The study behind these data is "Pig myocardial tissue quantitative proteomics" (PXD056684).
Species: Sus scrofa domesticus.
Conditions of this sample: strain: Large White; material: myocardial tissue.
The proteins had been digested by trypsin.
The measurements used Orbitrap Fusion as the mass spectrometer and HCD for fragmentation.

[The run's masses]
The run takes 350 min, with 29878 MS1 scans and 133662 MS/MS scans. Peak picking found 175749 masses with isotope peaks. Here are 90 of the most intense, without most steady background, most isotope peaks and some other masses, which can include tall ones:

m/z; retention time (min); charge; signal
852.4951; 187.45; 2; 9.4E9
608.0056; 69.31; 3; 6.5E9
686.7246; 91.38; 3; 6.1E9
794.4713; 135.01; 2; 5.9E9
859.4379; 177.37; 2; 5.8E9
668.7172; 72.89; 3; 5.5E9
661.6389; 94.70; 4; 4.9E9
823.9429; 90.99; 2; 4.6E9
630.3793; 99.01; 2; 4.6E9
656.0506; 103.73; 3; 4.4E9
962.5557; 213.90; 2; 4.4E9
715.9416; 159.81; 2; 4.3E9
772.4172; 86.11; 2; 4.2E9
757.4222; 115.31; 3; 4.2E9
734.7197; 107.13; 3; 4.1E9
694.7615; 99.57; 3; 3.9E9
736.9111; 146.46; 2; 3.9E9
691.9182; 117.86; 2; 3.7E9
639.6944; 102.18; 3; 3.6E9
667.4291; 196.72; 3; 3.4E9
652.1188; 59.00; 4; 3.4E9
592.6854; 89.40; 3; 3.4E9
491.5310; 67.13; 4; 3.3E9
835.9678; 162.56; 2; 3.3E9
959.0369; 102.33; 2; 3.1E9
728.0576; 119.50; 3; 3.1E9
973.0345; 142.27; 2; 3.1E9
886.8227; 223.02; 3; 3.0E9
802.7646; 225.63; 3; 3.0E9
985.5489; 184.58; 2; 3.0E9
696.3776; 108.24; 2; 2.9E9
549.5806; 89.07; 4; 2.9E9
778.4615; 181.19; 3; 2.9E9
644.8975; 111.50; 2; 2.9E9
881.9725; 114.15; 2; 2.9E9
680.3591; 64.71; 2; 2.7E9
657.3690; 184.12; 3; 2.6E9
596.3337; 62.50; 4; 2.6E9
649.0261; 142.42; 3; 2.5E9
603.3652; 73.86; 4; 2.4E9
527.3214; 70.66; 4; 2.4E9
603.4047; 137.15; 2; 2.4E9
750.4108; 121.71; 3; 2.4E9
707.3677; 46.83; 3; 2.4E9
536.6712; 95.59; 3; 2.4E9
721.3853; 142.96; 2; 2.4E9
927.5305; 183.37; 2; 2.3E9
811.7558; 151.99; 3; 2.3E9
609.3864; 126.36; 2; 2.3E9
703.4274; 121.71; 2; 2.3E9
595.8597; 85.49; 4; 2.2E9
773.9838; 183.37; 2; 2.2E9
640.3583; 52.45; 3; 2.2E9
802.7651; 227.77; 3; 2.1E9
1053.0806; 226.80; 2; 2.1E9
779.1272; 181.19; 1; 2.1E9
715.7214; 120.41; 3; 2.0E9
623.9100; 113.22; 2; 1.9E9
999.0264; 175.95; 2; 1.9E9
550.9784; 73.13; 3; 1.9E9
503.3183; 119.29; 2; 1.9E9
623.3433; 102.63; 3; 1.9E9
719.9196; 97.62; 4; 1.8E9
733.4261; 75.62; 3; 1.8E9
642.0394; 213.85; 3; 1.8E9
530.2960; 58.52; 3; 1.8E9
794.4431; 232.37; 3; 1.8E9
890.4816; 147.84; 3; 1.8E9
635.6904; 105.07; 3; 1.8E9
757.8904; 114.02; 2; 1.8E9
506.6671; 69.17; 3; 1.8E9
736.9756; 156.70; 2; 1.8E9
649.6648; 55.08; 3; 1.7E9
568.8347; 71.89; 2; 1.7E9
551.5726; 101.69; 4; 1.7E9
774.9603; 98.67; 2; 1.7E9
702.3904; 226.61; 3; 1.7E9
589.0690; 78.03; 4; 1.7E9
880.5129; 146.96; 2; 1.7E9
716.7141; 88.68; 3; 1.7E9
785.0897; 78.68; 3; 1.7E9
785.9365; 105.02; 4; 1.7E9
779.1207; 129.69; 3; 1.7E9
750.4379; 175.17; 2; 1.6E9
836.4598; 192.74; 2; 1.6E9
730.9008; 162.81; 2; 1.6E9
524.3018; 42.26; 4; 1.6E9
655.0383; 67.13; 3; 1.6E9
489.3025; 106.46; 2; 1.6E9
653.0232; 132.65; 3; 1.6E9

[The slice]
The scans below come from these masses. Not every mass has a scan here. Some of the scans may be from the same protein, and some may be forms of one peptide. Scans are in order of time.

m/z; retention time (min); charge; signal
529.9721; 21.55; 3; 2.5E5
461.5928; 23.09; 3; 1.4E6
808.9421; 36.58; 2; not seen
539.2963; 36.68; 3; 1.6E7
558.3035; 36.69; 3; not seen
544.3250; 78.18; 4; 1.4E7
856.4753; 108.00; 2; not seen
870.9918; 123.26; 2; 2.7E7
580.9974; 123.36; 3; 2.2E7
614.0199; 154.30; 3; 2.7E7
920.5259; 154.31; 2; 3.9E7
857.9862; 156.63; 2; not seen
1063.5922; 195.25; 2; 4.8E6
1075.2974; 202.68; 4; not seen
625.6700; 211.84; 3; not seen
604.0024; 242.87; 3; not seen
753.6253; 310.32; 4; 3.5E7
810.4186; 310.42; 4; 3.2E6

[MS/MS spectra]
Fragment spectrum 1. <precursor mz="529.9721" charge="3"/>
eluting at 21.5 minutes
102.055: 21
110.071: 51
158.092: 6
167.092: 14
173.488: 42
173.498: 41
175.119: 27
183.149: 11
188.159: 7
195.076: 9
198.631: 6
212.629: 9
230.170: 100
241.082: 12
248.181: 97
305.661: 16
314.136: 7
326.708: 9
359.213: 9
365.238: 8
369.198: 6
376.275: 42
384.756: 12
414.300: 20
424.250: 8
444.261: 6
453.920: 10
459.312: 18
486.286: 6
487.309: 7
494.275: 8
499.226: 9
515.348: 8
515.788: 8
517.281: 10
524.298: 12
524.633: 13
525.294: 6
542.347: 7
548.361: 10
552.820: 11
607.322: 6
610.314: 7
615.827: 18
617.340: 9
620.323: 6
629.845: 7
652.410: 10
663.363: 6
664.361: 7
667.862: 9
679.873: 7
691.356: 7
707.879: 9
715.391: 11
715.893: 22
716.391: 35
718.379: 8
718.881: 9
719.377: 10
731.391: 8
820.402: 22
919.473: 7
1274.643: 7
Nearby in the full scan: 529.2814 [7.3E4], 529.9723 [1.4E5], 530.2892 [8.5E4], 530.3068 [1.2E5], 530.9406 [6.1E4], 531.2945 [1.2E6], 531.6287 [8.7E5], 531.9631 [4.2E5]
Interpretation: (+229.16)-EFNAEVHRK(+229.16), probability 99%
Identified fragments:
102.055: 21 (immonium E)
110.071: 51 (immonium H)
158.092: 6 (?)
167.092: 14 (?)
173.488: 42 (?)
173.498: 41 (?)
175.119: 27 (?)
183.149: 11 (?)
188.159: 7 (?)
195.076: 9 (?)
198.631: 6 (?)
212.629: 9 (?)
230.170: 100 (intact tag)
241.082: 12 (?)
248.181: 97 (?)
305.661: 16 (?)
314.136: 7 (?)
326.708: 9 (y3-NH3++)
359.213: 9 (b1)
365.238: 8 (?)
369.198: 6 (?)
376.275: 42 (y1)
384.756: 12 (y4++)
414.300: 20 (?)
424.250: 8 (?)
444.261: 6 (?)
453.920: 10 (?)
459.312: 18 (?)
486.286: 6 (?)
487.309: 7 (?)
494.275: 8 (?)
499.226: 9 (?)
515.348: 8 (y2-NH3)
515.788: 8 (?)
517.281: 10 (?)
524.298: 12 (parent-NH3+++)
524.633: 13 (parent-NH3+++ isotope)
525.294: 6 (?)
542.347: 7 (?)
548.361: 10 (?)
552.820: 11 (?)
607.322: 6 (?)
610.314: 7 (?)
615.827: 18 (?)
617.340: 9 (?)
620.323: 6 (b3)
629.845: 7 (?)
652.410: 10 (y3-NH3)
663.363: 6 (a4)
664.361: 7 (?)
667.862: 9 (?)
679.873: 7 (?)
691.356: 7 (b4)
707.879: 9 (?)
715.391: 11 (?)
715.893: 22 (?)
716.391: 35 (?)
718.379: 8 (?)
718.881: 9 (?)
719.377: 10 (?)
731.391: 8 (?)
820.402: 22 (b5)
919.473: 7 (b6)
1274.643: 7 (?)

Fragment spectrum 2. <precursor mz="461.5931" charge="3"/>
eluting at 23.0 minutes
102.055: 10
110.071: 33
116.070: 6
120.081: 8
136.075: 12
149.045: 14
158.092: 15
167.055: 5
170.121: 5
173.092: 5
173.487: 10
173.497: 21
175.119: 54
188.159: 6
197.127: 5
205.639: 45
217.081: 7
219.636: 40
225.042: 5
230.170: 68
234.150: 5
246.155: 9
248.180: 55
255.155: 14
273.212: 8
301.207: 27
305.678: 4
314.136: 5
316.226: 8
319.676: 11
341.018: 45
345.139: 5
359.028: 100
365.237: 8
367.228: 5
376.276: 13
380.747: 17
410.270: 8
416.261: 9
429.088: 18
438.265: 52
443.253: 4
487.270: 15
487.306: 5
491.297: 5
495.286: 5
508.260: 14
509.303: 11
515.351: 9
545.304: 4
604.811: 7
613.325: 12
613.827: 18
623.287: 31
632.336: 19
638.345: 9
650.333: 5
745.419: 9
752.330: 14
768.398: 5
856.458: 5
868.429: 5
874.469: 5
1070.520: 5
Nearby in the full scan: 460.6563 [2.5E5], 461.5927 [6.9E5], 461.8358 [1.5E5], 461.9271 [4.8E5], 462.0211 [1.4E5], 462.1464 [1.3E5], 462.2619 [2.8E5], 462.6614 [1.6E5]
Interpretation: (+229.16)-AHAELSEQIR, probability 90%
Identified fragments:
102.055: 10 (immonium E)
110.071: 33 (immonium H)
116.070: 6 (?)
120.081: 8 (?)
136.075: 12 (?)
149.045: 14 (?)
158.092: 15 (y1-NH3)
167.055: 5 (?)
170.121: 5 (?)
173.092: 5 (?)
173.487: 10 (?)
173.497: 21 (?)
175.119: 54 (y1)
188.159: 6 (?)
197.127: 5 (?)
205.639: 45 (?)
217.081: 7 (?)
219.636: 40 (b2++)
225.042: 5 (?)
230.170: 68 (intact tag)
234.150: 5 (?)
246.155: 9 (?)
248.180: 55 (?)
255.155: 14 (b3++)
273.212: 8 (a1)
301.207: 27 (b1)
305.678: 4 (?)
314.136: 5 (?)
316.226: 8 (?)
319.676: 11 (b4++)
341.018: 45 (?)
345.139: 5 (internal SEQ)
359.028: 100 (?)
365.237: 8 (?)
367.228: 5 (?)
376.276: 13 (?)
380.747: 17 (?)
410.270: 8 (a2)
416.261: 9 (y3)
429.088: 18 (?)
438.265: 52 (b2)
443.253: 4 (?)
487.270: 15 (?)
487.306: 5 (?)
491.297: 5 (?)
495.286: 5 (?)
508.260: 14 (?)
509.303: 11 (b3)
515.351: 9 (?)
545.304: 4 (y4)
604.811: 7 (?)
613.325: 12 (?)
613.827: 18 (?)
623.287: 31 (?)
632.336: 19 (y5)
638.345: 9 (b4)
650.333: 5 (?)
745.419: 9 (y6)
752.330: 14 (?)
768.398: 5 (?)
856.458: 5 (y7-H2O)
868.429: 5 (?)
874.469: 5 (y7)
1070.520: 5 (?)

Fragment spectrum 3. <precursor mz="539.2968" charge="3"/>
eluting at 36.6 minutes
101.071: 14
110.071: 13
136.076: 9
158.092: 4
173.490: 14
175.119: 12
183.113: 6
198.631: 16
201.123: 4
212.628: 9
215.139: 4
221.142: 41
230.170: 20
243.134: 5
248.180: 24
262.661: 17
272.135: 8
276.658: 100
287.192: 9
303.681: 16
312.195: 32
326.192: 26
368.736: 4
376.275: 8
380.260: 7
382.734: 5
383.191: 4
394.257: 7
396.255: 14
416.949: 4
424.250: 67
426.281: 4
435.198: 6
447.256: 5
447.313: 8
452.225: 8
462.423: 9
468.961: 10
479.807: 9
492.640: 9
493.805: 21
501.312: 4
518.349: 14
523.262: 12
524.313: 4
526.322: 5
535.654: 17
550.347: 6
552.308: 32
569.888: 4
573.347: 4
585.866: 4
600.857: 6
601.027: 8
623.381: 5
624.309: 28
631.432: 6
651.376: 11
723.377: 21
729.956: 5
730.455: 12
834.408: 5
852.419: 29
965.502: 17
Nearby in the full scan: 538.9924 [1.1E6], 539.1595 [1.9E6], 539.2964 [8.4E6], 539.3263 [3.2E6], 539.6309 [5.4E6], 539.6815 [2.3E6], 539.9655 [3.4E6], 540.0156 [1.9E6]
Interpretation: (+229.16)-GHQVIEVTAYNR, probability 99%
Identified fragments:
101.071: 14 (immonium Q)
110.071: 13 (immonium H)
136.076: 9 (immonium Y)
158.092: 4 (y1-NH3)
173.490: 14 (?)
175.119: 12 (y1)
183.113: 6 (internal VT-H2O)
198.631: 16 (?)
201.123: 4 (internal VT)
212.628: 9 (b2++)
215.139: 4 (internal IE-CO)
221.142: 41 (?)
230.170: 20 (intact tag)
243.134: 5 (internal IE)
248.180: 24 (?)
262.661: 17 (?)
272.135: 8 (y2-NH3)
276.658: 100 (b3++)
287.192: 9 (b1)
303.681: 16 (?)
312.195: 32 (?)
326.192: 26 (b4++)
368.736: 4 (?)
376.275: 8 (?)
380.260: 7 (?)
382.734: 5 (b5++)
383.191: 4 (?)
394.257: 7 (?)
396.255: 14 (a2)
416.949: 4 (?)
424.250: 67 (b2)
426.281: 4 (?)
435.198: 6 (y3-NH3)
447.256: 5 (b6++)
447.313: 8 (?)
452.225: 8 (y3)
462.423: 9 (?)
468.961: 10 (?)
479.807: 9 (?)
492.640: 9 (?)
493.805: 21 (?)
501.312: 4 (?)
518.349: 14 (?)
523.262: 12 (y4)
524.313: 4 (a3)
526.322: 5 (?)
535.654: 17 (?)
550.347: 6 (?)
552.308: 32 (b3)
569.888: 4 (?)
573.347: 4 (?)
585.866: 4 (?)
600.857: 6 (?)
601.027: 8 (?)
623.381: 5 (a4)
624.309: 28 (y5)
631.432: 6 (?)
651.376: 11 (b4)
723.377: 21 (y6)
729.956: 5 (?)
730.455: 12 (?)
834.408: 5 (y7-H2O)
852.419: 29 (y7)
965.502: 17 (y8)

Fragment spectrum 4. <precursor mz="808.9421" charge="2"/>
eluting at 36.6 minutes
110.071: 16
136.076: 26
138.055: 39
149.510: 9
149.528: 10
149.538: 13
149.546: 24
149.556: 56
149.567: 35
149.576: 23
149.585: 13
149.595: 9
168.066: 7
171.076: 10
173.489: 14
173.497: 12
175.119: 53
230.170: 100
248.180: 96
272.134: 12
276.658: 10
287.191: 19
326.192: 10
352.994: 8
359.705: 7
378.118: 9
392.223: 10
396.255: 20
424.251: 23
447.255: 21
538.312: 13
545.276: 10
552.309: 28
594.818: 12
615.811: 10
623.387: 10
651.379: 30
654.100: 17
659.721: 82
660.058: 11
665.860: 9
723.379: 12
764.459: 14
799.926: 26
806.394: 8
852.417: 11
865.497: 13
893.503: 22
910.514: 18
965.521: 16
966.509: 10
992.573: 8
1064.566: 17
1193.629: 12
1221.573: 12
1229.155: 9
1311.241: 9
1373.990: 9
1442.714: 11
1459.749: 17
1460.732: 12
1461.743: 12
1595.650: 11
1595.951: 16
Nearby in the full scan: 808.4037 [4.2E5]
Interpretation: (+229.16)-GHQVIEVTAYNR isolated at M+1, probability 99%
Identified fragments:
110.071: 16 (immonium H)
136.076: 26 (immonium Y)
138.055: 39 (?)
149.510: 9 (?)
149.528: 10 (?)
149.538: 13 (?)
149.546: 24 (?)
149.556: 56 (?)
149.567: 35 (?)
149.576: 23 (?)
149.585: 13 (?)
149.595: 9 (?)
168.066: 7 (?)
171.076: 10 (?)
173.489: 14 (?)
173.497: 12 (?)
175.119: 53 (y1)
230.170: 100 (intact tag)
248.180: 96 (?)
272.134: 12 (y2-NH3)
276.658: 10 (?)
287.191: 19 (b1)
326.192: 10 (?)
352.994: 8 (?)
359.705: 7 (?)
378.118: 9 (?)
392.223: 10 (?)
396.255: 20 (a2)
424.251: 23 (b2)
447.255: 21 (b6++)
538.312: 13 (b8-H2O++)
545.276: 10 (?)
552.309: 28 (b3)
594.818: 12 (?)
615.811: 10 (?)
623.387: 10 (a4)
651.379: 30 (b4)
654.100: 17 (?)
659.721: 82 (?)
660.058: 11 (?)
665.860: 9 (?)
723.379: 12 (y6)
764.459: 14 (b5)
799.926: 26 (parent-NH3++)
806.394: 8 (?)
852.417: 11 (y7)
865.497: 13 (?)
893.503: 22 (b6)
910.514: 18 (?)
965.521: 16 (?)
966.509: 10 (?)
992.573: 8 (b7)
1064.566: 17 (y9)
1193.629: 12 (?)
1221.573: 12 (?)
1229.155: 9 (?)
1311.241: 9 (?)
1373.990: 9 (?)
1442.714: 11 (?)
1459.749: 17 (?)
1460.732: 12 (?)
1461.743: 12 (?)
1595.650: 11 (?)
1595.951: 16 (?)

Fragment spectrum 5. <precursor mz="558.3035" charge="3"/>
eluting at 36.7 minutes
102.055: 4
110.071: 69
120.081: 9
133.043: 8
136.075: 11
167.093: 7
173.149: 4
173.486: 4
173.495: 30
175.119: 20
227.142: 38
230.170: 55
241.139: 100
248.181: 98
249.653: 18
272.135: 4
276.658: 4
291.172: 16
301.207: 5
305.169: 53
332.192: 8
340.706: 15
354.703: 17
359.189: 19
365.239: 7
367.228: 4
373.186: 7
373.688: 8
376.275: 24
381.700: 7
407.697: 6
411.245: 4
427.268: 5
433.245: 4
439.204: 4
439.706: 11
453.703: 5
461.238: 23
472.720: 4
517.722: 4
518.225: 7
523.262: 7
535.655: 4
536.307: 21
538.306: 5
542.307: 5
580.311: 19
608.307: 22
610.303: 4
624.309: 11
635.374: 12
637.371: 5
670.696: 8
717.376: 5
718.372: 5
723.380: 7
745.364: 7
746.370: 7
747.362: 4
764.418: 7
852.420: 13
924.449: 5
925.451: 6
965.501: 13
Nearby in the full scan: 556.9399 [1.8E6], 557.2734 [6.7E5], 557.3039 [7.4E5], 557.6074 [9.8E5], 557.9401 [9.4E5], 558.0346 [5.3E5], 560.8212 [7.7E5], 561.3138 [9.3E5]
Relative to scan 3, the neutral mass is about 57.02 Da heavier. Shared peaks include that scan's y1, y4, y5, y6, y7 and y8. Shifted by that mass, divided by the ion's charge: that scan's b2++ to 241.139, b3++ to 305.169, b4++ to 354.703, b5++ to 411.245.
Interpretation: (+229.16)-GH(+57.02)QVIEVTAYNR, probability 75%
Identified fragments:
102.055: 4 (immonium E)
110.071: 69 (immonium H)
120.081: 9 (?)
133.043: 8 (?)
136.075: 11 (immonium Y)
167.093: 7 (?)
173.149: 4 (?)
173.486: 4 (?)
173.495: 30 (?)
175.119: 20 (y1)
227.142: 38 (?)
230.170: 55 (intact tag)
241.139: 100 (b2++)
248.181: 98 (?)
249.653: 18 (?)
272.135: 4 (y2-NH3)
276.658: 4 (?)
291.172: 16 (?)
301.207: 5 (?)
305.169: 53 (b3++)
332.192: 8 (?)
340.706: 15 (?)
354.703: 17 (b4++)
359.189: 19 (?)
365.239: 7 (?)
367.228: 4 (?)
373.186: 7 (?)
373.688: 8 (?)
376.275: 24 (?)
381.700: 7 (?)
407.697: 6 (?)
411.245: 4 (b5++)
427.268: 5 (?)
433.245: 4 (?)
439.204: 4 (?)
439.706: 11 (?)
453.703: 5 (?)
461.238: 23 (?)
472.720: 4 (?)
517.722: 4 (?)
518.225: 7 (?)
523.262: 7 (y4)
535.655: 4 (?)
536.307: 21 (?)
538.306: 5 (?)
542.307: 5 (?)
580.311: 19 (?)
608.307: 22 (?)
610.303: 4 (?)
624.309: 11 (y5)
635.374: 12 (?)
637.371: 5 (?)
670.696: 8 (?)
717.376: 5 (?)
718.372: 5 (?)
723.380: 7 (y6)
745.364: 7 (?)
746.370: 7 (?)
747.362: 4 (?)
764.418: 7 (?)
852.420: 13 (y7)
924.449: 5 (?)
925.451: 6 (?)
965.501: 13 (y8)

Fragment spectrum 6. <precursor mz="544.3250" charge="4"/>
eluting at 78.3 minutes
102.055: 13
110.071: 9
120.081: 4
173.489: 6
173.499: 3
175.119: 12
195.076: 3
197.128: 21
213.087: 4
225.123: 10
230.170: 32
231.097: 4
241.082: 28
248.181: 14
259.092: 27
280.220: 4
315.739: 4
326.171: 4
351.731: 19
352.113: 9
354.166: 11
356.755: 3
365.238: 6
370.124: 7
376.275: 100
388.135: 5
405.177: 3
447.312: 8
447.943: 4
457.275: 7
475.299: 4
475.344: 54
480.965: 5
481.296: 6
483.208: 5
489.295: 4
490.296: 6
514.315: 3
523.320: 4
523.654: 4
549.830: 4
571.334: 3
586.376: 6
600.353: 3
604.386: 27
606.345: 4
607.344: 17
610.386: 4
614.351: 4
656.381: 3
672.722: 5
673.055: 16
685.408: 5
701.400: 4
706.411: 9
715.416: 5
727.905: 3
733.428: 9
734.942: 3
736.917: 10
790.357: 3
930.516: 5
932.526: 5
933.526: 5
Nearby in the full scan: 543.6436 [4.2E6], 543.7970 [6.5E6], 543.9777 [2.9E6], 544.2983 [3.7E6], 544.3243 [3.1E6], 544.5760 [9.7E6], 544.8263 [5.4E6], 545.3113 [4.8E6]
Interpretation: no confident match

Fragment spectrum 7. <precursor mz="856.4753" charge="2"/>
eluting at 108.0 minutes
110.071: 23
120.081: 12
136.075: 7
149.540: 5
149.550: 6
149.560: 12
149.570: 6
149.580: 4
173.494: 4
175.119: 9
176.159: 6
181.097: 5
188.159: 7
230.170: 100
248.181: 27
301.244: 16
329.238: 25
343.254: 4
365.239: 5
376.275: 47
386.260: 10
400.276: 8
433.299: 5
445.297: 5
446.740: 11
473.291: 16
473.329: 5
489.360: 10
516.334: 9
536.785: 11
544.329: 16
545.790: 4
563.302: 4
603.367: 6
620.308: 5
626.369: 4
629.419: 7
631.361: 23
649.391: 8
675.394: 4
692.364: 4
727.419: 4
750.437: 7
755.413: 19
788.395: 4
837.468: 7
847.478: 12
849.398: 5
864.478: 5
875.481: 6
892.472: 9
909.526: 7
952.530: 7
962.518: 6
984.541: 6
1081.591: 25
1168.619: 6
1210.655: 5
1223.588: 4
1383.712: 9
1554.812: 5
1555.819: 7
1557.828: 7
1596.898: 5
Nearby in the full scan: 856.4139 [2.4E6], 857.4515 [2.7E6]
Interpretation: (+229.16)-VGSASPFSTC(+57.02)LK(+229.16), probability 99%
Identified fragments:
110.071: 23 (?)
120.081: 12 (immonium F)
136.075: 7 (?)
149.540: 5 (?)
149.550: 6 (?)
149.560: 12 (?)
149.570: 6 (?)
149.580: 4 (?)
173.494: 4 (?)
175.119: 9 (?)
176.159: 6 (?)
181.097: 5 (?)
188.159: 7 (?)
230.170: 100 (intact tag)
248.181: 27 (?)
301.244: 16 (a1)
329.238: 25 (b1)
343.254: 4 (?)
365.239: 5 (?)
376.275: 47 (y1)
386.260: 10 (b2)
400.276: 8 (?)
433.299: 5 (?)
445.297: 5 (a3)
446.740: 11 (?)
473.291: 16 (b3)
473.329: 5 (?)
489.360: 10 (y2)
516.334: 9 (a4)
536.785: 11 (?)
544.329: 16 (b4)
545.790: 4 (?)
563.302: 4 (?)
603.367: 6 (a5)
620.308: 5 (?)
626.369: 4 (?)
629.419: 7 (?)
631.361: 23 (b5)
649.391: 8 (y3)
675.394: 4 (?)
692.364: 4 (y11++)
727.419: 4 (?)
750.437: 7 (y4)
755.413: 19 (?)
788.395: 4 (?)
837.468: 7 (y5)
847.478: 12 (parent-H2O++)
849.398: 5 (?)
864.478: 5 (?)
875.481: 6 (b7)
892.472: 9 (?)
909.526: 7 (?)
952.530: 7 (?)
962.518: 6 (b8)
984.541: 6 (y6)
1081.591: 25 (y7)
1168.619: 6 (y8)
1210.655: 5 (?)
1223.588: 4 (b10)
1383.712: 9 (y11)
1554.812: 5 (?)
1555.819: 7 (?)
1557.828: 7 (?)
1596.898: 5 (?)

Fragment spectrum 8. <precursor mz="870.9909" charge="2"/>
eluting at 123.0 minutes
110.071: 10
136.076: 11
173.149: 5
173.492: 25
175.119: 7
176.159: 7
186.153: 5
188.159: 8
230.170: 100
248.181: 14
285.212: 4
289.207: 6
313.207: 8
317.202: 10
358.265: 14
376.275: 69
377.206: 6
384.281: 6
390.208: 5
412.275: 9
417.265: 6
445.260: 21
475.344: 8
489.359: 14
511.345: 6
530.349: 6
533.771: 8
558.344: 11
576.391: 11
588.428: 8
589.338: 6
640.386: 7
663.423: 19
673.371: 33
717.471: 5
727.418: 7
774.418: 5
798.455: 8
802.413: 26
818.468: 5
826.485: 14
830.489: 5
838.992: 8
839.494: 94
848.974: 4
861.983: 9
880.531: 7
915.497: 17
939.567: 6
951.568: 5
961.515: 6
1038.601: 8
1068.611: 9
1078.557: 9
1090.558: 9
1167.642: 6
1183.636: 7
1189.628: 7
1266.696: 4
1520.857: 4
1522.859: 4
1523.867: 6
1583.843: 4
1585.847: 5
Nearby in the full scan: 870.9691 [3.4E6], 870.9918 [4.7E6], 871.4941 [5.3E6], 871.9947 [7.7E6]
Interpretation: (+229.16)-SQIDELYSTVK(+229.16), probability 99%
Identified fragments:
110.071: 10 (?)
136.076: 11 (immonium Y)
173.149: 5 (?)
173.492: 25 (?)
175.119: 7 (?)
176.159: 7 (?)
186.153: 5 (?)
188.159: 8 (?)
230.170: 100 (intact tag)
248.181: 14 (?)
285.212: 4 (?)
289.207: 6 (a1)
313.207: 8 (?)
317.202: 10 (b1)
358.265: 14 (y1-H2O)
376.275: 69 (y1)
377.206: 6 (?)
384.281: 6 (?)
390.208: 5 (?)
412.275: 9 (?)
417.265: 6 (a2)
445.260: 21 (b2)
475.344: 8 (y2)
489.359: 14 (?)
511.345: 6 (?)
530.349: 6 (a3)
533.771: 8 (?)
558.344: 11 (b3)
576.391: 11 (y3)
588.428: 8 (?)
589.338: 6 (?)
640.386: 7 (?)
663.423: 19 (y4)
673.371: 33 (b4)
717.471: 5 (?)
727.418: 7 (?)
774.418: 5 (a5)
798.455: 8 (?)
802.413: 26 (b5)
818.468: 5 (?)
826.485: 14 (y5)
830.489: 5 (?)
838.992: 8 (?)
839.494: 94 (?)
848.974: 4 (?)
861.983: 9 (parent-H2O++)
880.531: 7 (?)
915.497: 17 (b6)
939.567: 6 (y6)
951.568: 5 (?)
961.515: 6 (?)
1038.601: 8 (?)
1068.611: 9 (y7)
1078.557: 9 (b7)
1090.558: 9 (?)
1167.642: 6 (?)
1183.636: 7 (y8)
1189.628: 7 (?)
1266.696: 4 (?)
1520.857: 4 (?)
1522.859: 4 (?)
1523.867: 6 (?)
1583.843: 4 (?)
1585.847: 5 (?)
Likely interfering peptide: (+229.16)-M(+15.99)VVESAYEVIK(+229.16) (2+, m/z 871.49): y2 489.359, y3 588.428, y4 717.471, y5 880.531, y6 951.568, y7 1038.601, y8 1167.642

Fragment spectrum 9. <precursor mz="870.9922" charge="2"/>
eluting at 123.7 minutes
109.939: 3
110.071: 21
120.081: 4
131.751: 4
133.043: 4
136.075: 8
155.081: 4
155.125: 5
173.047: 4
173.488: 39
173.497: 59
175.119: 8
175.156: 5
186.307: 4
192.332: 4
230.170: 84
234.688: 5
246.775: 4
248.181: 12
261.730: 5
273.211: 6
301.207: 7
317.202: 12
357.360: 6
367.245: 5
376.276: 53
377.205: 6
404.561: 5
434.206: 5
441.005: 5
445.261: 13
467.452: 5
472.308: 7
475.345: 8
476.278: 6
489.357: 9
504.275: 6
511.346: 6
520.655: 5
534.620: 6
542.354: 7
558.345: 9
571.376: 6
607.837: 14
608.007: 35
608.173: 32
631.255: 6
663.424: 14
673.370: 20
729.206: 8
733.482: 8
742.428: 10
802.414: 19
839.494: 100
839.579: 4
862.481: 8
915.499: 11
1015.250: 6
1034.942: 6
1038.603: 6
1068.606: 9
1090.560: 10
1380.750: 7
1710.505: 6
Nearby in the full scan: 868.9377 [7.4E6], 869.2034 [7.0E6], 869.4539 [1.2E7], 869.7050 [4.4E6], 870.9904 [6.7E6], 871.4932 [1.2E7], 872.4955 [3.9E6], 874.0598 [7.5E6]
The same precursor as scan 8. Shared peaks include that scan's b3, b4, b5, b6, y1, y2, y4 and y7.
Interpretation: (+229.16)-SQIDELYSTVK(+229.16), probability 99%
Identified fragments:
109.939: 3 (?)
110.071: 21 (?)
120.081: 4 (?)
131.751: 4 (?)
133.043: 4 (?)
136.075: 8 (immonium Y)
155.081: 4 (?)
155.125: 5 (?)
173.047: 4 (?)
173.488: 39 (?)
173.497: 59 (?)
175.119: 8 (?)
175.156: 5 (?)
186.307: 4 (?)
192.332: 4 (?)
230.170: 84 (intact tag)
234.688: 5 (?)
246.775: 4 (?)
248.181: 12 (?)
261.730: 5 (?)
273.211: 6 (?)
301.207: 7 (?)
317.202: 12 (b1)
357.360: 6 (?)
367.245: 5 (?)
376.276: 53 (y1)
377.205: 6 (?)
404.561: 5 (?)
434.206: 5 (?)
441.005: 5 (?)
445.261: 13 (b2)
467.452: 5 (?)
472.308: 7 (?)
475.345: 8 (y2)
476.278: 6 (?)
489.357: 9 (?)
504.275: 6 (?)
511.346: 6 (?)
520.655: 5 (?)
534.620: 6 (?)
542.354: 7 (?)
558.345: 9 (b3)
571.376: 6 (?)
607.837: 14 (?)
608.007: 35 (?)
608.173: 32 (?)
631.255: 6 (?)
663.424: 14 (y4)
673.370: 20 (b4)
729.206: 8 (?)
733.482: 8 (?)
742.428: 10 (?)
802.414: 19 (b5)
839.494: 100 (?)
839.579: 4 (?)
862.481: 8 (parent-NH3++)
915.499: 11 (b6)
1015.250: 6 (?)
1034.942: 6 (?)
1038.603: 6 (?)
1068.606: 9 (y7)
1090.560: 10 (?)
1380.750: 7 (?)
1710.505: 6 (?)

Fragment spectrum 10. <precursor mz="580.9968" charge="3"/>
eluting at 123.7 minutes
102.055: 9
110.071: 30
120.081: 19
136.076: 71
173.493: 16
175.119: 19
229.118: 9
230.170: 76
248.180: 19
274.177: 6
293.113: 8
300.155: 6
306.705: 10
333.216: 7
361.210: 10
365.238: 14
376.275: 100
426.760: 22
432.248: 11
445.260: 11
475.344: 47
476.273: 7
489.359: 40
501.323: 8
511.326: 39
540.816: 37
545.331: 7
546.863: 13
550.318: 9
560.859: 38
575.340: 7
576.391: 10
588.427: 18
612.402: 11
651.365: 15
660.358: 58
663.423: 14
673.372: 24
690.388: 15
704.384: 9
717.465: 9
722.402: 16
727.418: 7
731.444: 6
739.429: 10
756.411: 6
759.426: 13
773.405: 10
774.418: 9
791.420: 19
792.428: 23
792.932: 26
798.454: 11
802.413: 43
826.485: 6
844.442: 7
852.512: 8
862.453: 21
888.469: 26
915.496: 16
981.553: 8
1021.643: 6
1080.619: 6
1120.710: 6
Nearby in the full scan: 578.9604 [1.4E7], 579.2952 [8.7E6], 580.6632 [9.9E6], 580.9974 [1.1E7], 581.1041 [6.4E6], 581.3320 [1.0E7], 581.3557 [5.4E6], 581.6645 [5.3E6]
The same neutral mass as scan 9, at another charge and at about the same time. The peaks in common include that scan's b2, b4, b5, b6, y1, y2 and y4.
Interpretation: (+229.16)-SQIDELYSTVK(+229.16), probability 99%
Identified fragments:
102.055: 9 (immonium E)
110.071: 30 (?)
120.081: 19 (?)
136.076: 71 (immonium Y)
173.493: 16 (?)
175.119: 19 (?)
229.118: 9 (?)
230.170: 76 (intact tag)
248.180: 19 (?)
274.177: 6 (?)
293.113: 8 (?)
300.155: 6 (?)
306.705: 10 (?)
333.216: 7 (?)
361.210: 10 (?)
365.238: 14 (?)
376.275: 100 (y1)
426.760: 22 (?)
432.248: 11 (?)
445.260: 11 (b2)
475.344: 47 (y2)
476.273: 7 (?)
489.359: 40 (?)
501.323: 8 (?)
511.326: 39 (?)
540.816: 37 (?)
545.331: 7 (?)
546.863: 13 (?)
550.318: 9 (?)
560.859: 38 (?)
575.340: 7 (?)
576.391: 10 (y3)
588.427: 18 (?)
612.402: 11 (?)
651.365: 15 (?)
660.358: 58 (?)
663.423: 14 (y4)
673.372: 24 (b4)
690.388: 15 (?)
704.384: 9 (y10-NH3++)
717.465: 9 (?)
722.402: 16 (?)
727.418: 7 (?)
731.444: 6 (?)
739.429: 10 (?)
756.411: 6 (?)
759.426: 13 (?)
773.405: 10 (?)
774.418: 9 (a5)
791.420: 19 (?)
792.428: 23 (?)
792.932: 26 (?)
798.454: 11 (?)
802.413: 43 (b5)
826.485: 6 (y5)
844.442: 7 (?)
852.512: 8 (?)
862.453: 21 (?)
888.469: 26 (?)
915.496: 16 (b6)
981.553: 8 (?)
1021.643: 6 (?)
1080.619: 6 (?)
1120.710: 6 (?)

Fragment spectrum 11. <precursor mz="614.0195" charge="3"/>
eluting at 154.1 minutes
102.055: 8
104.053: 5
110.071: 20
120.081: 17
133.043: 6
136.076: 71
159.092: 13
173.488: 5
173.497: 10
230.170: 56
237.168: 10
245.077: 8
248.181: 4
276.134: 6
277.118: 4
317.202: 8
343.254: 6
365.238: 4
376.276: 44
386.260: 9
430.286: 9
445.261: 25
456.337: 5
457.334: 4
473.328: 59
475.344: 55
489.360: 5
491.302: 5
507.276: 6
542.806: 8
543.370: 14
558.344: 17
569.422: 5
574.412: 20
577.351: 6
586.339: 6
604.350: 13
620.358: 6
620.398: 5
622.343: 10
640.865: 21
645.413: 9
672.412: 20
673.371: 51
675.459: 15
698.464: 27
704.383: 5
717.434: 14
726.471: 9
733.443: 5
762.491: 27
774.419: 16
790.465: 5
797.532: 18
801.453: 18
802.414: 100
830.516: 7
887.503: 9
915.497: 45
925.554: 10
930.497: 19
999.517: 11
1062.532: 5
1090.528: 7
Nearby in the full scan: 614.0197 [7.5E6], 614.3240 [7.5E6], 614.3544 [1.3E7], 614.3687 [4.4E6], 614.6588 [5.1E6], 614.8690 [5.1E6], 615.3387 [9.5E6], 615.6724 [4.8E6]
Relative to scan 9, this peptide measures about 99.07 Da heavier. Shared peaks include that scan's b1, b2, b3, b4, b5 and b6. Moved by the same mass: scan 9's y1 to 475.344 (y2 here), y2 to 574.412 (y3 here), y4 to 762.491 (y5 here).
Interpretation: (+229.16)-SQIDELYSTVK(+229.16)V, probability 99%
Identified fragments:
102.055: 8 (immonium E)
104.053: 5 (?)
110.071: 20 (?)
120.081: 17 (?)
133.043: 6 (?)
136.076: 71 (immonium Y)
159.092: 13 (?)
173.488: 5 (?)
173.497: 10 (?)
230.170: 56 (intact tag)
237.168: 10 (?)
245.077: 8 (internal DE)
248.181: 4 (?)
276.134: 6 (?)
277.118: 4 (?)
317.202: 8 (b1)
343.254: 6 (?)
365.238: 4 (?)
376.276: 44 (?)
386.260: 9 (?)
430.286: 9 (?)
445.261: 25 (b2)
456.337: 5 (?)
457.334: 4 (y2-H2O)
473.328: 59 (?)
475.344: 55 (y2)
489.360: 5 (?)
491.302: 5 (?)
507.276: 6 (?)
542.806: 8 (?)
543.370: 14 (?)
558.344: 17 (b3)
569.422: 5 (?)
574.412: 20 (y3)
577.351: 6 (?)
586.339: 6 (?)
604.350: 13 (?)
620.358: 6 (?)
620.398: 5 (?)
622.343: 10 (?)
640.865: 21 (?)
645.413: 9 (internal STVK(+229.16))
672.412: 20 (?)
673.371: 51 (b4)
675.459: 15 (y4)
698.464: 27 (?)
704.383: 5 (?)
717.434: 14 (?)
726.471: 9 (?)
733.443: 5 (?)
762.491: 27 (y5)
774.419: 16 (a5)
790.465: 5 (?)
797.532: 18 (?)
801.453: 18 (?)
802.414: 100 (b5)
830.516: 7 (?)
887.503: 9 (a6)
915.497: 45 (b6)
925.554: 10 (y6)
930.497: 19 (?)
999.517: 11 (?)
1062.532: 5 (?)
1090.528: 7 (?)

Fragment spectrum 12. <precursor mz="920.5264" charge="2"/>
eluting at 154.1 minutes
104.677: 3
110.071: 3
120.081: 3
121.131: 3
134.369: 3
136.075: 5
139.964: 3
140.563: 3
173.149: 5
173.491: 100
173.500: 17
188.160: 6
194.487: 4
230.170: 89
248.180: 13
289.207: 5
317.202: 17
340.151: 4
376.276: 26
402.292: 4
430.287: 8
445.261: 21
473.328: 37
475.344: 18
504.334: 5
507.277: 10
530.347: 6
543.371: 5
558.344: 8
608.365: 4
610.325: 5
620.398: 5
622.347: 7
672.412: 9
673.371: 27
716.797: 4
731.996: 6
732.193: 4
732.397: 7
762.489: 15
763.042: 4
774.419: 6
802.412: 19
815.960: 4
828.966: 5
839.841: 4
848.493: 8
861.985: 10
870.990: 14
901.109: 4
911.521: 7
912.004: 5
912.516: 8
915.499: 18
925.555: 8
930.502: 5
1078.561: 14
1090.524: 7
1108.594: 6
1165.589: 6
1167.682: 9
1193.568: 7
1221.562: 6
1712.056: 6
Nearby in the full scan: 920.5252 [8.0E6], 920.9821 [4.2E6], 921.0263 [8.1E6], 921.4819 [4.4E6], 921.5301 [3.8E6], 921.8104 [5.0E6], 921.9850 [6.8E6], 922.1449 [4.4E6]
Same neutral mass as scan 11, in a different charge state and at about the same time. Recurring here: scan 11's b2, b3, b4, b5, b6, y2, y5 and y6.
Interpretation: (+229.16)-SQIDELYSTVK(+229.16)V, probability 99%
Identified fragments:
104.677: 3 (?)
110.071: 3 (?)
120.081: 3 (?)
121.131: 3 (?)
134.369: 3 (?)
136.075: 5 (immonium Y)
139.964: 3 (?)
140.563: 3 (?)
173.149: 5 (?)
173.491: 100 (?)
173.500: 17 (?)
188.160: 6 (?)
194.487: 4 (?)
230.170: 89 (intact tag)
248.180: 13 (?)
289.207: 5 (a1)
317.202: 17 (b1)
340.151: 4 (?)
376.276: 26 (?)
402.292: 4 (?)
430.287: 8 (?)
445.261: 21 (b2)
473.328: 37 (?)
475.344: 18 (y2)
504.334: 5 (?)
507.277: 10 (?)
530.347: 6 (a3)
543.371: 5 (?)
558.344: 8 (b3)
608.365: 4 (?)
610.325: 5 (?)
620.398: 5 (?)
622.347: 7 (?)
672.412: 9 (?)
673.371: 27 (b4)
716.797: 4 (?)
731.996: 6 (?)
732.193: 4 (?)
732.397: 7 (?)
762.489: 15 (y5)
763.042: 4 (?)
774.419: 6 (a5)
802.412: 19 (b5)
815.960: 4 (?)
828.966: 5 (?)
839.841: 4 (?)
848.493: 8 (?)
861.985: 10 (b11++)
870.990: 14 (?)
901.109: 4 (?)
911.521: 7 (parent-H2O++)
912.004: 5 (?)
912.516: 8 (?)
915.499: 18 (b6)
925.555: 8 (y6)
930.502: 5 (?)
1078.561: 14 (b7)
1090.524: 7 (?)
1108.594: 6 (?)
1165.589: 6 (b8)
1167.682: 9 (y8)
1193.568: 7 (?)
1221.562: 6 (?)
1712.056: 6 (?)

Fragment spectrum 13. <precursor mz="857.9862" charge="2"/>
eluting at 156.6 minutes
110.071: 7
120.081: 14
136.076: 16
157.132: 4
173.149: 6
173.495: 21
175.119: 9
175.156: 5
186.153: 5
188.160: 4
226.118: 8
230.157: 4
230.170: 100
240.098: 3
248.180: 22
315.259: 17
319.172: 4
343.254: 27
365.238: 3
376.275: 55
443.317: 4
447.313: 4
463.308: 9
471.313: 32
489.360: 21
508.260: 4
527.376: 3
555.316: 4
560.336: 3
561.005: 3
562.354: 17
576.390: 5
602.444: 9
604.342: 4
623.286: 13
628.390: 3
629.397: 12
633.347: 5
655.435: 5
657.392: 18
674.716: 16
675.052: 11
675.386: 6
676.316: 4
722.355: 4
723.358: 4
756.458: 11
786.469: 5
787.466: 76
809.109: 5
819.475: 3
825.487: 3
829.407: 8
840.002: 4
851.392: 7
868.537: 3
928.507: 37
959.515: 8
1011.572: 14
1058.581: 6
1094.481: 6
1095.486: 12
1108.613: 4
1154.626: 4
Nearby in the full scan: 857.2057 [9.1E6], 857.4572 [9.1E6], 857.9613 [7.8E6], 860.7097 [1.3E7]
Interpretation: (+229.16)-IQWVGDPQWK(+229.16), probability 99%
Identified fragments:
110.071: 7 (?)
120.081: 14 (?)
136.076: 16 (?)
157.132: 4 (?)
173.149: 6 (?)
173.495: 21 (?)
175.119: 9 (?)
175.156: 5 (?)
186.153: 5 (?)
188.160: 4 (?)
226.118: 8 (internal PQ)
230.157: 4 (?)
230.170: 100 (intact tag)
240.098: 3 (?)
248.180: 22 (?)
315.259: 17 (a1)
319.172: 4 (?)
343.254: 27 (b1)
365.238: 3 (?)
376.275: 55 (y1)
443.317: 4 (a2)
447.313: 4 (?)
463.308: 9 (?)
471.313: 32 (b2)
489.360: 21 (?)
508.260: 4 (?)
527.376: 3 (?)
555.316: 4 (?)
560.336: 3 (?)
561.005: 3 (?)
562.354: 17 (y2)
576.390: 5 (?)
602.444: 9 (?)
604.342: 4 (?)
623.286: 13 (?)
628.390: 3 (?)
629.397: 12 (a3)
633.347: 5 (?)
655.435: 5 (?)
657.392: 18 (b3)
674.716: 16 (?)
675.052: 11 (?)
675.386: 6 (?)
676.316: 4 (?)
722.355: 4 (?)
723.358: 4 (?)
756.458: 11 (b4)
786.469: 5 (?)
787.466: 76 (y4)
809.109: 5 (?)
819.475: 3 (?)
825.487: 3 (?)
829.407: 8 (?)
840.002: 4 (?)
851.392: 7 (?)
868.537: 3 (?)
928.507: 37 (b6)
959.515: 8 (y6)
1011.572: 14 (?)
1058.581: 6 (y7)
1094.481: 6 (?)
1095.486: 12 (?)
1108.613: 4 (?)
1154.626: 4 (?)

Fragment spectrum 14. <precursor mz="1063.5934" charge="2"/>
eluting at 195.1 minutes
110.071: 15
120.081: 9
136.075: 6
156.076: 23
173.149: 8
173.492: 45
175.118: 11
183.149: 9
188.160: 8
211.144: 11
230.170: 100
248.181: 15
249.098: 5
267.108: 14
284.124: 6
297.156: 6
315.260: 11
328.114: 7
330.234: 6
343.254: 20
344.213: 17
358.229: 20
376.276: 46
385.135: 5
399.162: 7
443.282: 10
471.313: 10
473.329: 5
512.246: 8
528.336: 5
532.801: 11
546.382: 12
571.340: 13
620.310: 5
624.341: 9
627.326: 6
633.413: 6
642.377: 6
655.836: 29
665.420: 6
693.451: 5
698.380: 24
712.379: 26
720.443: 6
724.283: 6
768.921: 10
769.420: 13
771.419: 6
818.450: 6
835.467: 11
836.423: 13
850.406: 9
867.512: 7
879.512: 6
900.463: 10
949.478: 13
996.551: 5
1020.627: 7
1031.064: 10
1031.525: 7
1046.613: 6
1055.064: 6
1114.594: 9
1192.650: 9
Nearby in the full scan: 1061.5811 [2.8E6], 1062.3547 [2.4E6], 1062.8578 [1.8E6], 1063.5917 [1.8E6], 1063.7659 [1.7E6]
Interpretation: (+229.16)-LPPQVDNAQVPLILDQH, probability 99%
Identified fragments:
110.071: 15 (immonium H)
120.081: 9 (?)
136.075: 6 (?)
156.076: 23 (y1)
173.149: 8 (?)
173.492: 45 (?)
175.118: 11 (?)
183.149: 9 (?)
188.160: 8 (?)
211.144: 11 (?)
230.170: 100 (intact tag)
248.181: 15 (?)
249.098: 5 (?)
267.108: 14 (y2-NH3)
284.124: 6 (?)
297.156: 6 (?)
315.260: 11 (a1)
328.114: 7 (?)
330.234: 6 (?)
343.254: 20 (b1)
344.213: 17 (?)
358.229: 20 (?)
376.276: 46 (?)
385.135: 5 (?)
399.162: 7 (y3)
443.282: 10 (?)
471.313: 10 (?)
473.329: 5 (?)
512.246: 8 (y4)
528.336: 5 (?)
532.801: 11 (?)
546.382: 12 (?)
571.340: 13 (?)
620.310: 5 (?)
624.341: 9 (y11++)
627.326: 6 (?)
633.413: 6 (?)
642.377: 6 (?)
655.836: 29 (?)
665.420: 6 (b4)
693.451: 5 (?)
698.380: 24 (?)
712.379: 26 (?)
720.443: 6 (?)
724.283: 6 (?)
768.921: 10 (?)
769.420: 13 (?)
771.419: 6 (?)
818.450: 6 (?)
835.467: 11 (y7)
836.423: 13 (?)
850.406: 9 (?)
867.512: 7 (?)
879.512: 6 (b6)
900.463: 10 (?)
949.478: 13 (?)
996.551: 5 (?)
1020.627: 7 (?)
1031.064: 10 (?)
1031.525: 7 (?)
1046.613: 6 (?)
1055.064: 6 (?)
1114.594: 9 (?)
1192.650: 9 (b9)
Likely interfering peptide: (+229.16)-NVQAEEMVEFSSGLK(+229.16) (2+, m/z 1063.56): y1 376.276, b2 443.282, y3 546.382, b3 571.340, y4 633.413, b4 642.377, y5 720.443, b5 771.419, y6 867.512, b6 900.463, y7 996.551

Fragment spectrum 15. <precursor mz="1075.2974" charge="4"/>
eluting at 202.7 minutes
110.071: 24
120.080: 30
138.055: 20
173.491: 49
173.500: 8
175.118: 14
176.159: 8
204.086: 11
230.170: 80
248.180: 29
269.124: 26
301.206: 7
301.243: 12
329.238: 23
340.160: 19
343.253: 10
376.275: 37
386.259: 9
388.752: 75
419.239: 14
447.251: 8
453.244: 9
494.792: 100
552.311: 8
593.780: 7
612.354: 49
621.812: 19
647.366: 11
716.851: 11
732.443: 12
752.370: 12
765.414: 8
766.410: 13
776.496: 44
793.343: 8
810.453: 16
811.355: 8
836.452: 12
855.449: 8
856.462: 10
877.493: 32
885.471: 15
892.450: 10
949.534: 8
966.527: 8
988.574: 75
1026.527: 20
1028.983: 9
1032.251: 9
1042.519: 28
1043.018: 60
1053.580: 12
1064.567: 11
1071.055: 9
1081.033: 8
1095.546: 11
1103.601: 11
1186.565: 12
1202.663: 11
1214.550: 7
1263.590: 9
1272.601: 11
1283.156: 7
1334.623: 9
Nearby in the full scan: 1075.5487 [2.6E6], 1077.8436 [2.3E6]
Interpretation: unknown

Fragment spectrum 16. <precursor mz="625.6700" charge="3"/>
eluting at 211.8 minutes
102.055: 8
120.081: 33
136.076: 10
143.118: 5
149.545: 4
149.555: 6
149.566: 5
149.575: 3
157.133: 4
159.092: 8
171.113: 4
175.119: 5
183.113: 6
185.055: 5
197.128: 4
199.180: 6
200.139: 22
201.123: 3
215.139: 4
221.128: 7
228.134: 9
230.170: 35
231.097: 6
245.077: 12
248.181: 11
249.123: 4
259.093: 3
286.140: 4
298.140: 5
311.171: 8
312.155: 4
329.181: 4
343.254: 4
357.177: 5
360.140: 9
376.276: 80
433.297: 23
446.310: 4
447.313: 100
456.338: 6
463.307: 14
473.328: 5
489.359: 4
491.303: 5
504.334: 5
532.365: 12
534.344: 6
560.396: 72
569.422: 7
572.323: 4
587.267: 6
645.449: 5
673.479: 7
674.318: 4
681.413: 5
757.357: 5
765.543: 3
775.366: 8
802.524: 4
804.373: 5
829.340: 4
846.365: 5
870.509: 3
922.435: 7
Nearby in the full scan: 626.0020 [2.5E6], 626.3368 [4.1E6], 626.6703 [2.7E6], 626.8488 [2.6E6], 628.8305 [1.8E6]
Interpretation: (+229.16)-EDAETFLSAFASK(+229.16) isolated at M+1, probability 99%
Identified fragments:
102.055: 8 (immonium E)
120.081: 33 (immonium F)
136.076: 10 (?)
143.118: 5 (?)
149.545: 4 (?)
149.555: 6 (?)
149.566: 5 (?)
149.575: 3 (?)
157.133: 4 (?)
159.092: 8 (?)
171.113: 4 (?)
175.119: 5 (?)
183.113: 6 (?)
185.055: 5 (?)
197.128: 4 (?)
199.180: 6 (?)
200.139: 22 (?)
201.123: 3 (?)
215.139: 4 (?)
221.128: 7 (?)
228.134: 9 (?)
230.170: 35 (intact tag)
231.097: 6 (?)
245.077: 12 (?)
248.181: 11 (?)
249.123: 4 (?)
259.093: 3 (?)
286.140: 4 (?)
298.140: 5 (?)
311.171: 8 (?)
312.155: 4 (?)
329.181: 4 (?)
343.254: 4 (?)
357.177: 5 (?)
360.140: 9 (?)
376.276: 80 (y1)
433.297: 23 (?)
446.310: 4 (?)
447.313: 100 (?)
456.338: 6 (?)
463.307: 14 (y2)
473.328: 5 (?)
489.359: 4 (?)
491.303: 5 (?)
504.334: 5 (?)
532.365: 12 (?)
534.344: 6 (y3)
560.396: 72 (?)
569.422: 7 (?)
572.323: 4 (?)
587.267: 6 (?)
645.449: 5 (?)
673.479: 7 (?)
674.318: 4 (b4)
681.413: 5 (y4)
757.357: 5 (b5-H2O)
765.543: 3 (?)
775.366: 8 (b5)
802.524: 4 (?)
804.373: 5 (?)
829.340: 4 (?)
846.365: 5 (?)
870.509: 3 (?)
922.435: 7 (b6)

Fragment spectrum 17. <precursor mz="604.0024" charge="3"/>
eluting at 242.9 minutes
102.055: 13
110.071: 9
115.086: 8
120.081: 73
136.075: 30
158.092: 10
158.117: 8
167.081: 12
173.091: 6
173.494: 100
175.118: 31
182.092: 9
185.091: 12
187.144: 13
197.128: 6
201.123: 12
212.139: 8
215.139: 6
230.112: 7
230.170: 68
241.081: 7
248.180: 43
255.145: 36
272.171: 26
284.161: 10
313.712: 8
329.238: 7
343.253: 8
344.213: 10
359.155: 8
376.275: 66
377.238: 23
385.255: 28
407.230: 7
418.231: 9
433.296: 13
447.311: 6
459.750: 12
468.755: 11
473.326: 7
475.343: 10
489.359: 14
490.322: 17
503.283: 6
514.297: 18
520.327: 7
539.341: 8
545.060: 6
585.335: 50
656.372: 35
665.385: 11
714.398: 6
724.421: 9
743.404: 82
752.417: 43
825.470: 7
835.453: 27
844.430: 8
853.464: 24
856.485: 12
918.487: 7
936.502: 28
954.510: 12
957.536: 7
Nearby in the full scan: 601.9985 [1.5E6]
Interpretation: (+229.16)-FLDFTTLSAAELPR, probability 99%
Identified fragments:
102.055: 13 (immonium E)
110.071: 9 (?)
115.086: 8 (?)
120.081: 73 (immonium F)
136.075: 30 (?)
158.092: 10 (y1-NH3)
158.117: 8 (?)
167.081: 12 (?)
173.091: 6 (?)
173.494: 100 (?)
175.118: 31 (y1)
182.092: 9 (?)
185.091: 12 (?)
187.144: 13 (internal TL-CO)
197.128: 6 (internal TL-H2O)
201.123: 12 (internal LS)
212.139: 8 (?)
215.139: 6 (internal TL)
230.112: 7 (internal SAA)
230.170: 68 (intact tag)
241.081: 7 (?)
248.180: 43 (?)
255.145: 36 (y2-NH3)
272.171: 26 (y2)
284.161: 10 (?)
313.712: 8 (?)
329.238: 7 (?)
343.253: 8 (?)
344.213: 10 (?)
359.155: 8 (internal SAAE)
376.275: 66 (?)
377.238: 23 (b1)
385.255: 28 (y3)
407.230: 7 (?)
418.231: 9 (?)
433.296: 13 (?)
447.311: 6 (?)
459.750: 12 (?)
468.755: 11 (?)
473.326: 7 (?)
475.343: 10 (?)
489.359: 14 (?)
490.322: 17 (b2)
503.283: 6 (?)
514.297: 18 (y4)
520.327: 7 (?)
539.341: 8 (?)
545.060: 6 (?)
585.335: 50 (y5)
656.372: 35 (y6)
665.385: 11 (?)
714.398: 6 (?)
724.421: 9 (a4)
743.404: 82 (y7)
752.417: 43 (b4)
825.470: 7 (a5)
835.453: 27 (b5-H2O)
844.430: 8 (?)
853.464: 24 (b5)
856.485: 12 (y8)
918.487: 7 (?)
936.502: 28 (b6-H2O)
954.510: 12 (b6)
957.536: 7 (y9)

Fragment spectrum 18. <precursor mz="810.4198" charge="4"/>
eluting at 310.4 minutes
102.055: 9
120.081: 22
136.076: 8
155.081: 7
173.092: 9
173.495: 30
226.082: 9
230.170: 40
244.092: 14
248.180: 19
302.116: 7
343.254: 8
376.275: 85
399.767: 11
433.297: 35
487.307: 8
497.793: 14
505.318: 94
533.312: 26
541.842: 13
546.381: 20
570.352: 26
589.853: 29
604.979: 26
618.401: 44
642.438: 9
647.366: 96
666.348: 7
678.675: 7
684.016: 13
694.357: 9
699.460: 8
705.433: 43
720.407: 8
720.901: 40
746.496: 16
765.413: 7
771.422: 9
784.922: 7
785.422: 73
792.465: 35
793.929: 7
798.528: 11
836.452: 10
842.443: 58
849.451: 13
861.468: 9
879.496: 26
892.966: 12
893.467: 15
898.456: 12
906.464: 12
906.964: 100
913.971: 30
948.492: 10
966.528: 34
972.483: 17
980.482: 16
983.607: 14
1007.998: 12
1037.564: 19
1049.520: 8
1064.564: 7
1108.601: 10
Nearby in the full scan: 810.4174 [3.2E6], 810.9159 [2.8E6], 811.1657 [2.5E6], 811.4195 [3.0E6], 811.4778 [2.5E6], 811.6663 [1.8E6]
Interpretation: none found

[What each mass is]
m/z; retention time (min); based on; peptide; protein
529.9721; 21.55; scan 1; (+229.16)-EFNAEVHRK(+229.16); Large ribosomal subunit protein uL18 (A0A8D0TQL2)
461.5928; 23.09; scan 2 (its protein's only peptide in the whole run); (+229.16)-AHAELSEQIR; Transport and Golgi organization protein 1 homolog (A0A8D1DHG8) (rests on one peptide)
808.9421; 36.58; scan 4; (+229.16)-GHQVIEVTAYNR isolated at M+1; Sarcoglycan alpha (A0A8D2C9E5)
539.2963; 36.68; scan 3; (+229.16)-GHQVIEVTAYNR; Sarcoglycan alpha (A0A8D2C9E5)
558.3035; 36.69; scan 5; (+229.16)-GH(+57.02)QVIEVTAYNR (uncertain); Sarcoglycan alpha (A0A8D2C9E5), if the peptide is right
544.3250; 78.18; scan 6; not assigned; -
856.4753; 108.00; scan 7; (+229.16)-VGSASPFSTC(+57.02)LK(+229.16); Sarcoglycan alpha (A0A8D2C9E5)
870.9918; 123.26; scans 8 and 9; (+229.16)-SQIDELYSTVK(+229.16); ACSL1
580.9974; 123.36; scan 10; (+229.16)-SQIDELYSTVK(+229.16); ACSL1
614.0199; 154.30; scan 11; (+229.16)-SQIDELYSTVK(+229.16)V; ACSL1
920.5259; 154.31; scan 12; (+229.16)-SQIDELYSTVK(+229.16)V; ACSL1
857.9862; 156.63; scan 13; (+229.16)-IQWVGDPQWK(+229.16); MPZ
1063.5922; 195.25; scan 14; (+229.16)-LPPQVDNAQVPLILDQH; Sarcoglycan alpha (A0A8D2C9E5)
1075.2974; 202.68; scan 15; not assigned; -
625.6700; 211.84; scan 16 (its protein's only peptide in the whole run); (+229.16)-EDAETFLSAFASK(+229.16) isolated at M+1; Transport and Golgi organization protein 1 homolog (A0A8D1DHG8) (rests on one peptide)
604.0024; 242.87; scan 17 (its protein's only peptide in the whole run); (+229.16)-FLDFTTLSAAELPR; RFTN1 (rests on one peptide)
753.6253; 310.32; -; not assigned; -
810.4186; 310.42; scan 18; not assigned; -

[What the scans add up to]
- Scans 2 and 16: 2 peptides of Transport and Golgi organization protein 1 homolog (A0A8D1DHG8). These scans cover residues 509-521 and 1608-1617 of its 2164 residues.
- Scans 3, 4, 7 and 14: 3 peptides of Sarcoglycan alpha (A0A8D2C9E5). These scans cover residues 99-110, 200-211 and 371-387 of its 387 residues. Scan 5 may belong here too.
- Scans 8, 9, 10, 11 and 12: 2 peptides of Long-chain-fatty-acid--CoA ligase (ACSL1, A0A0B8S0C6). These scans cover residues 688-699 of its 699 residues.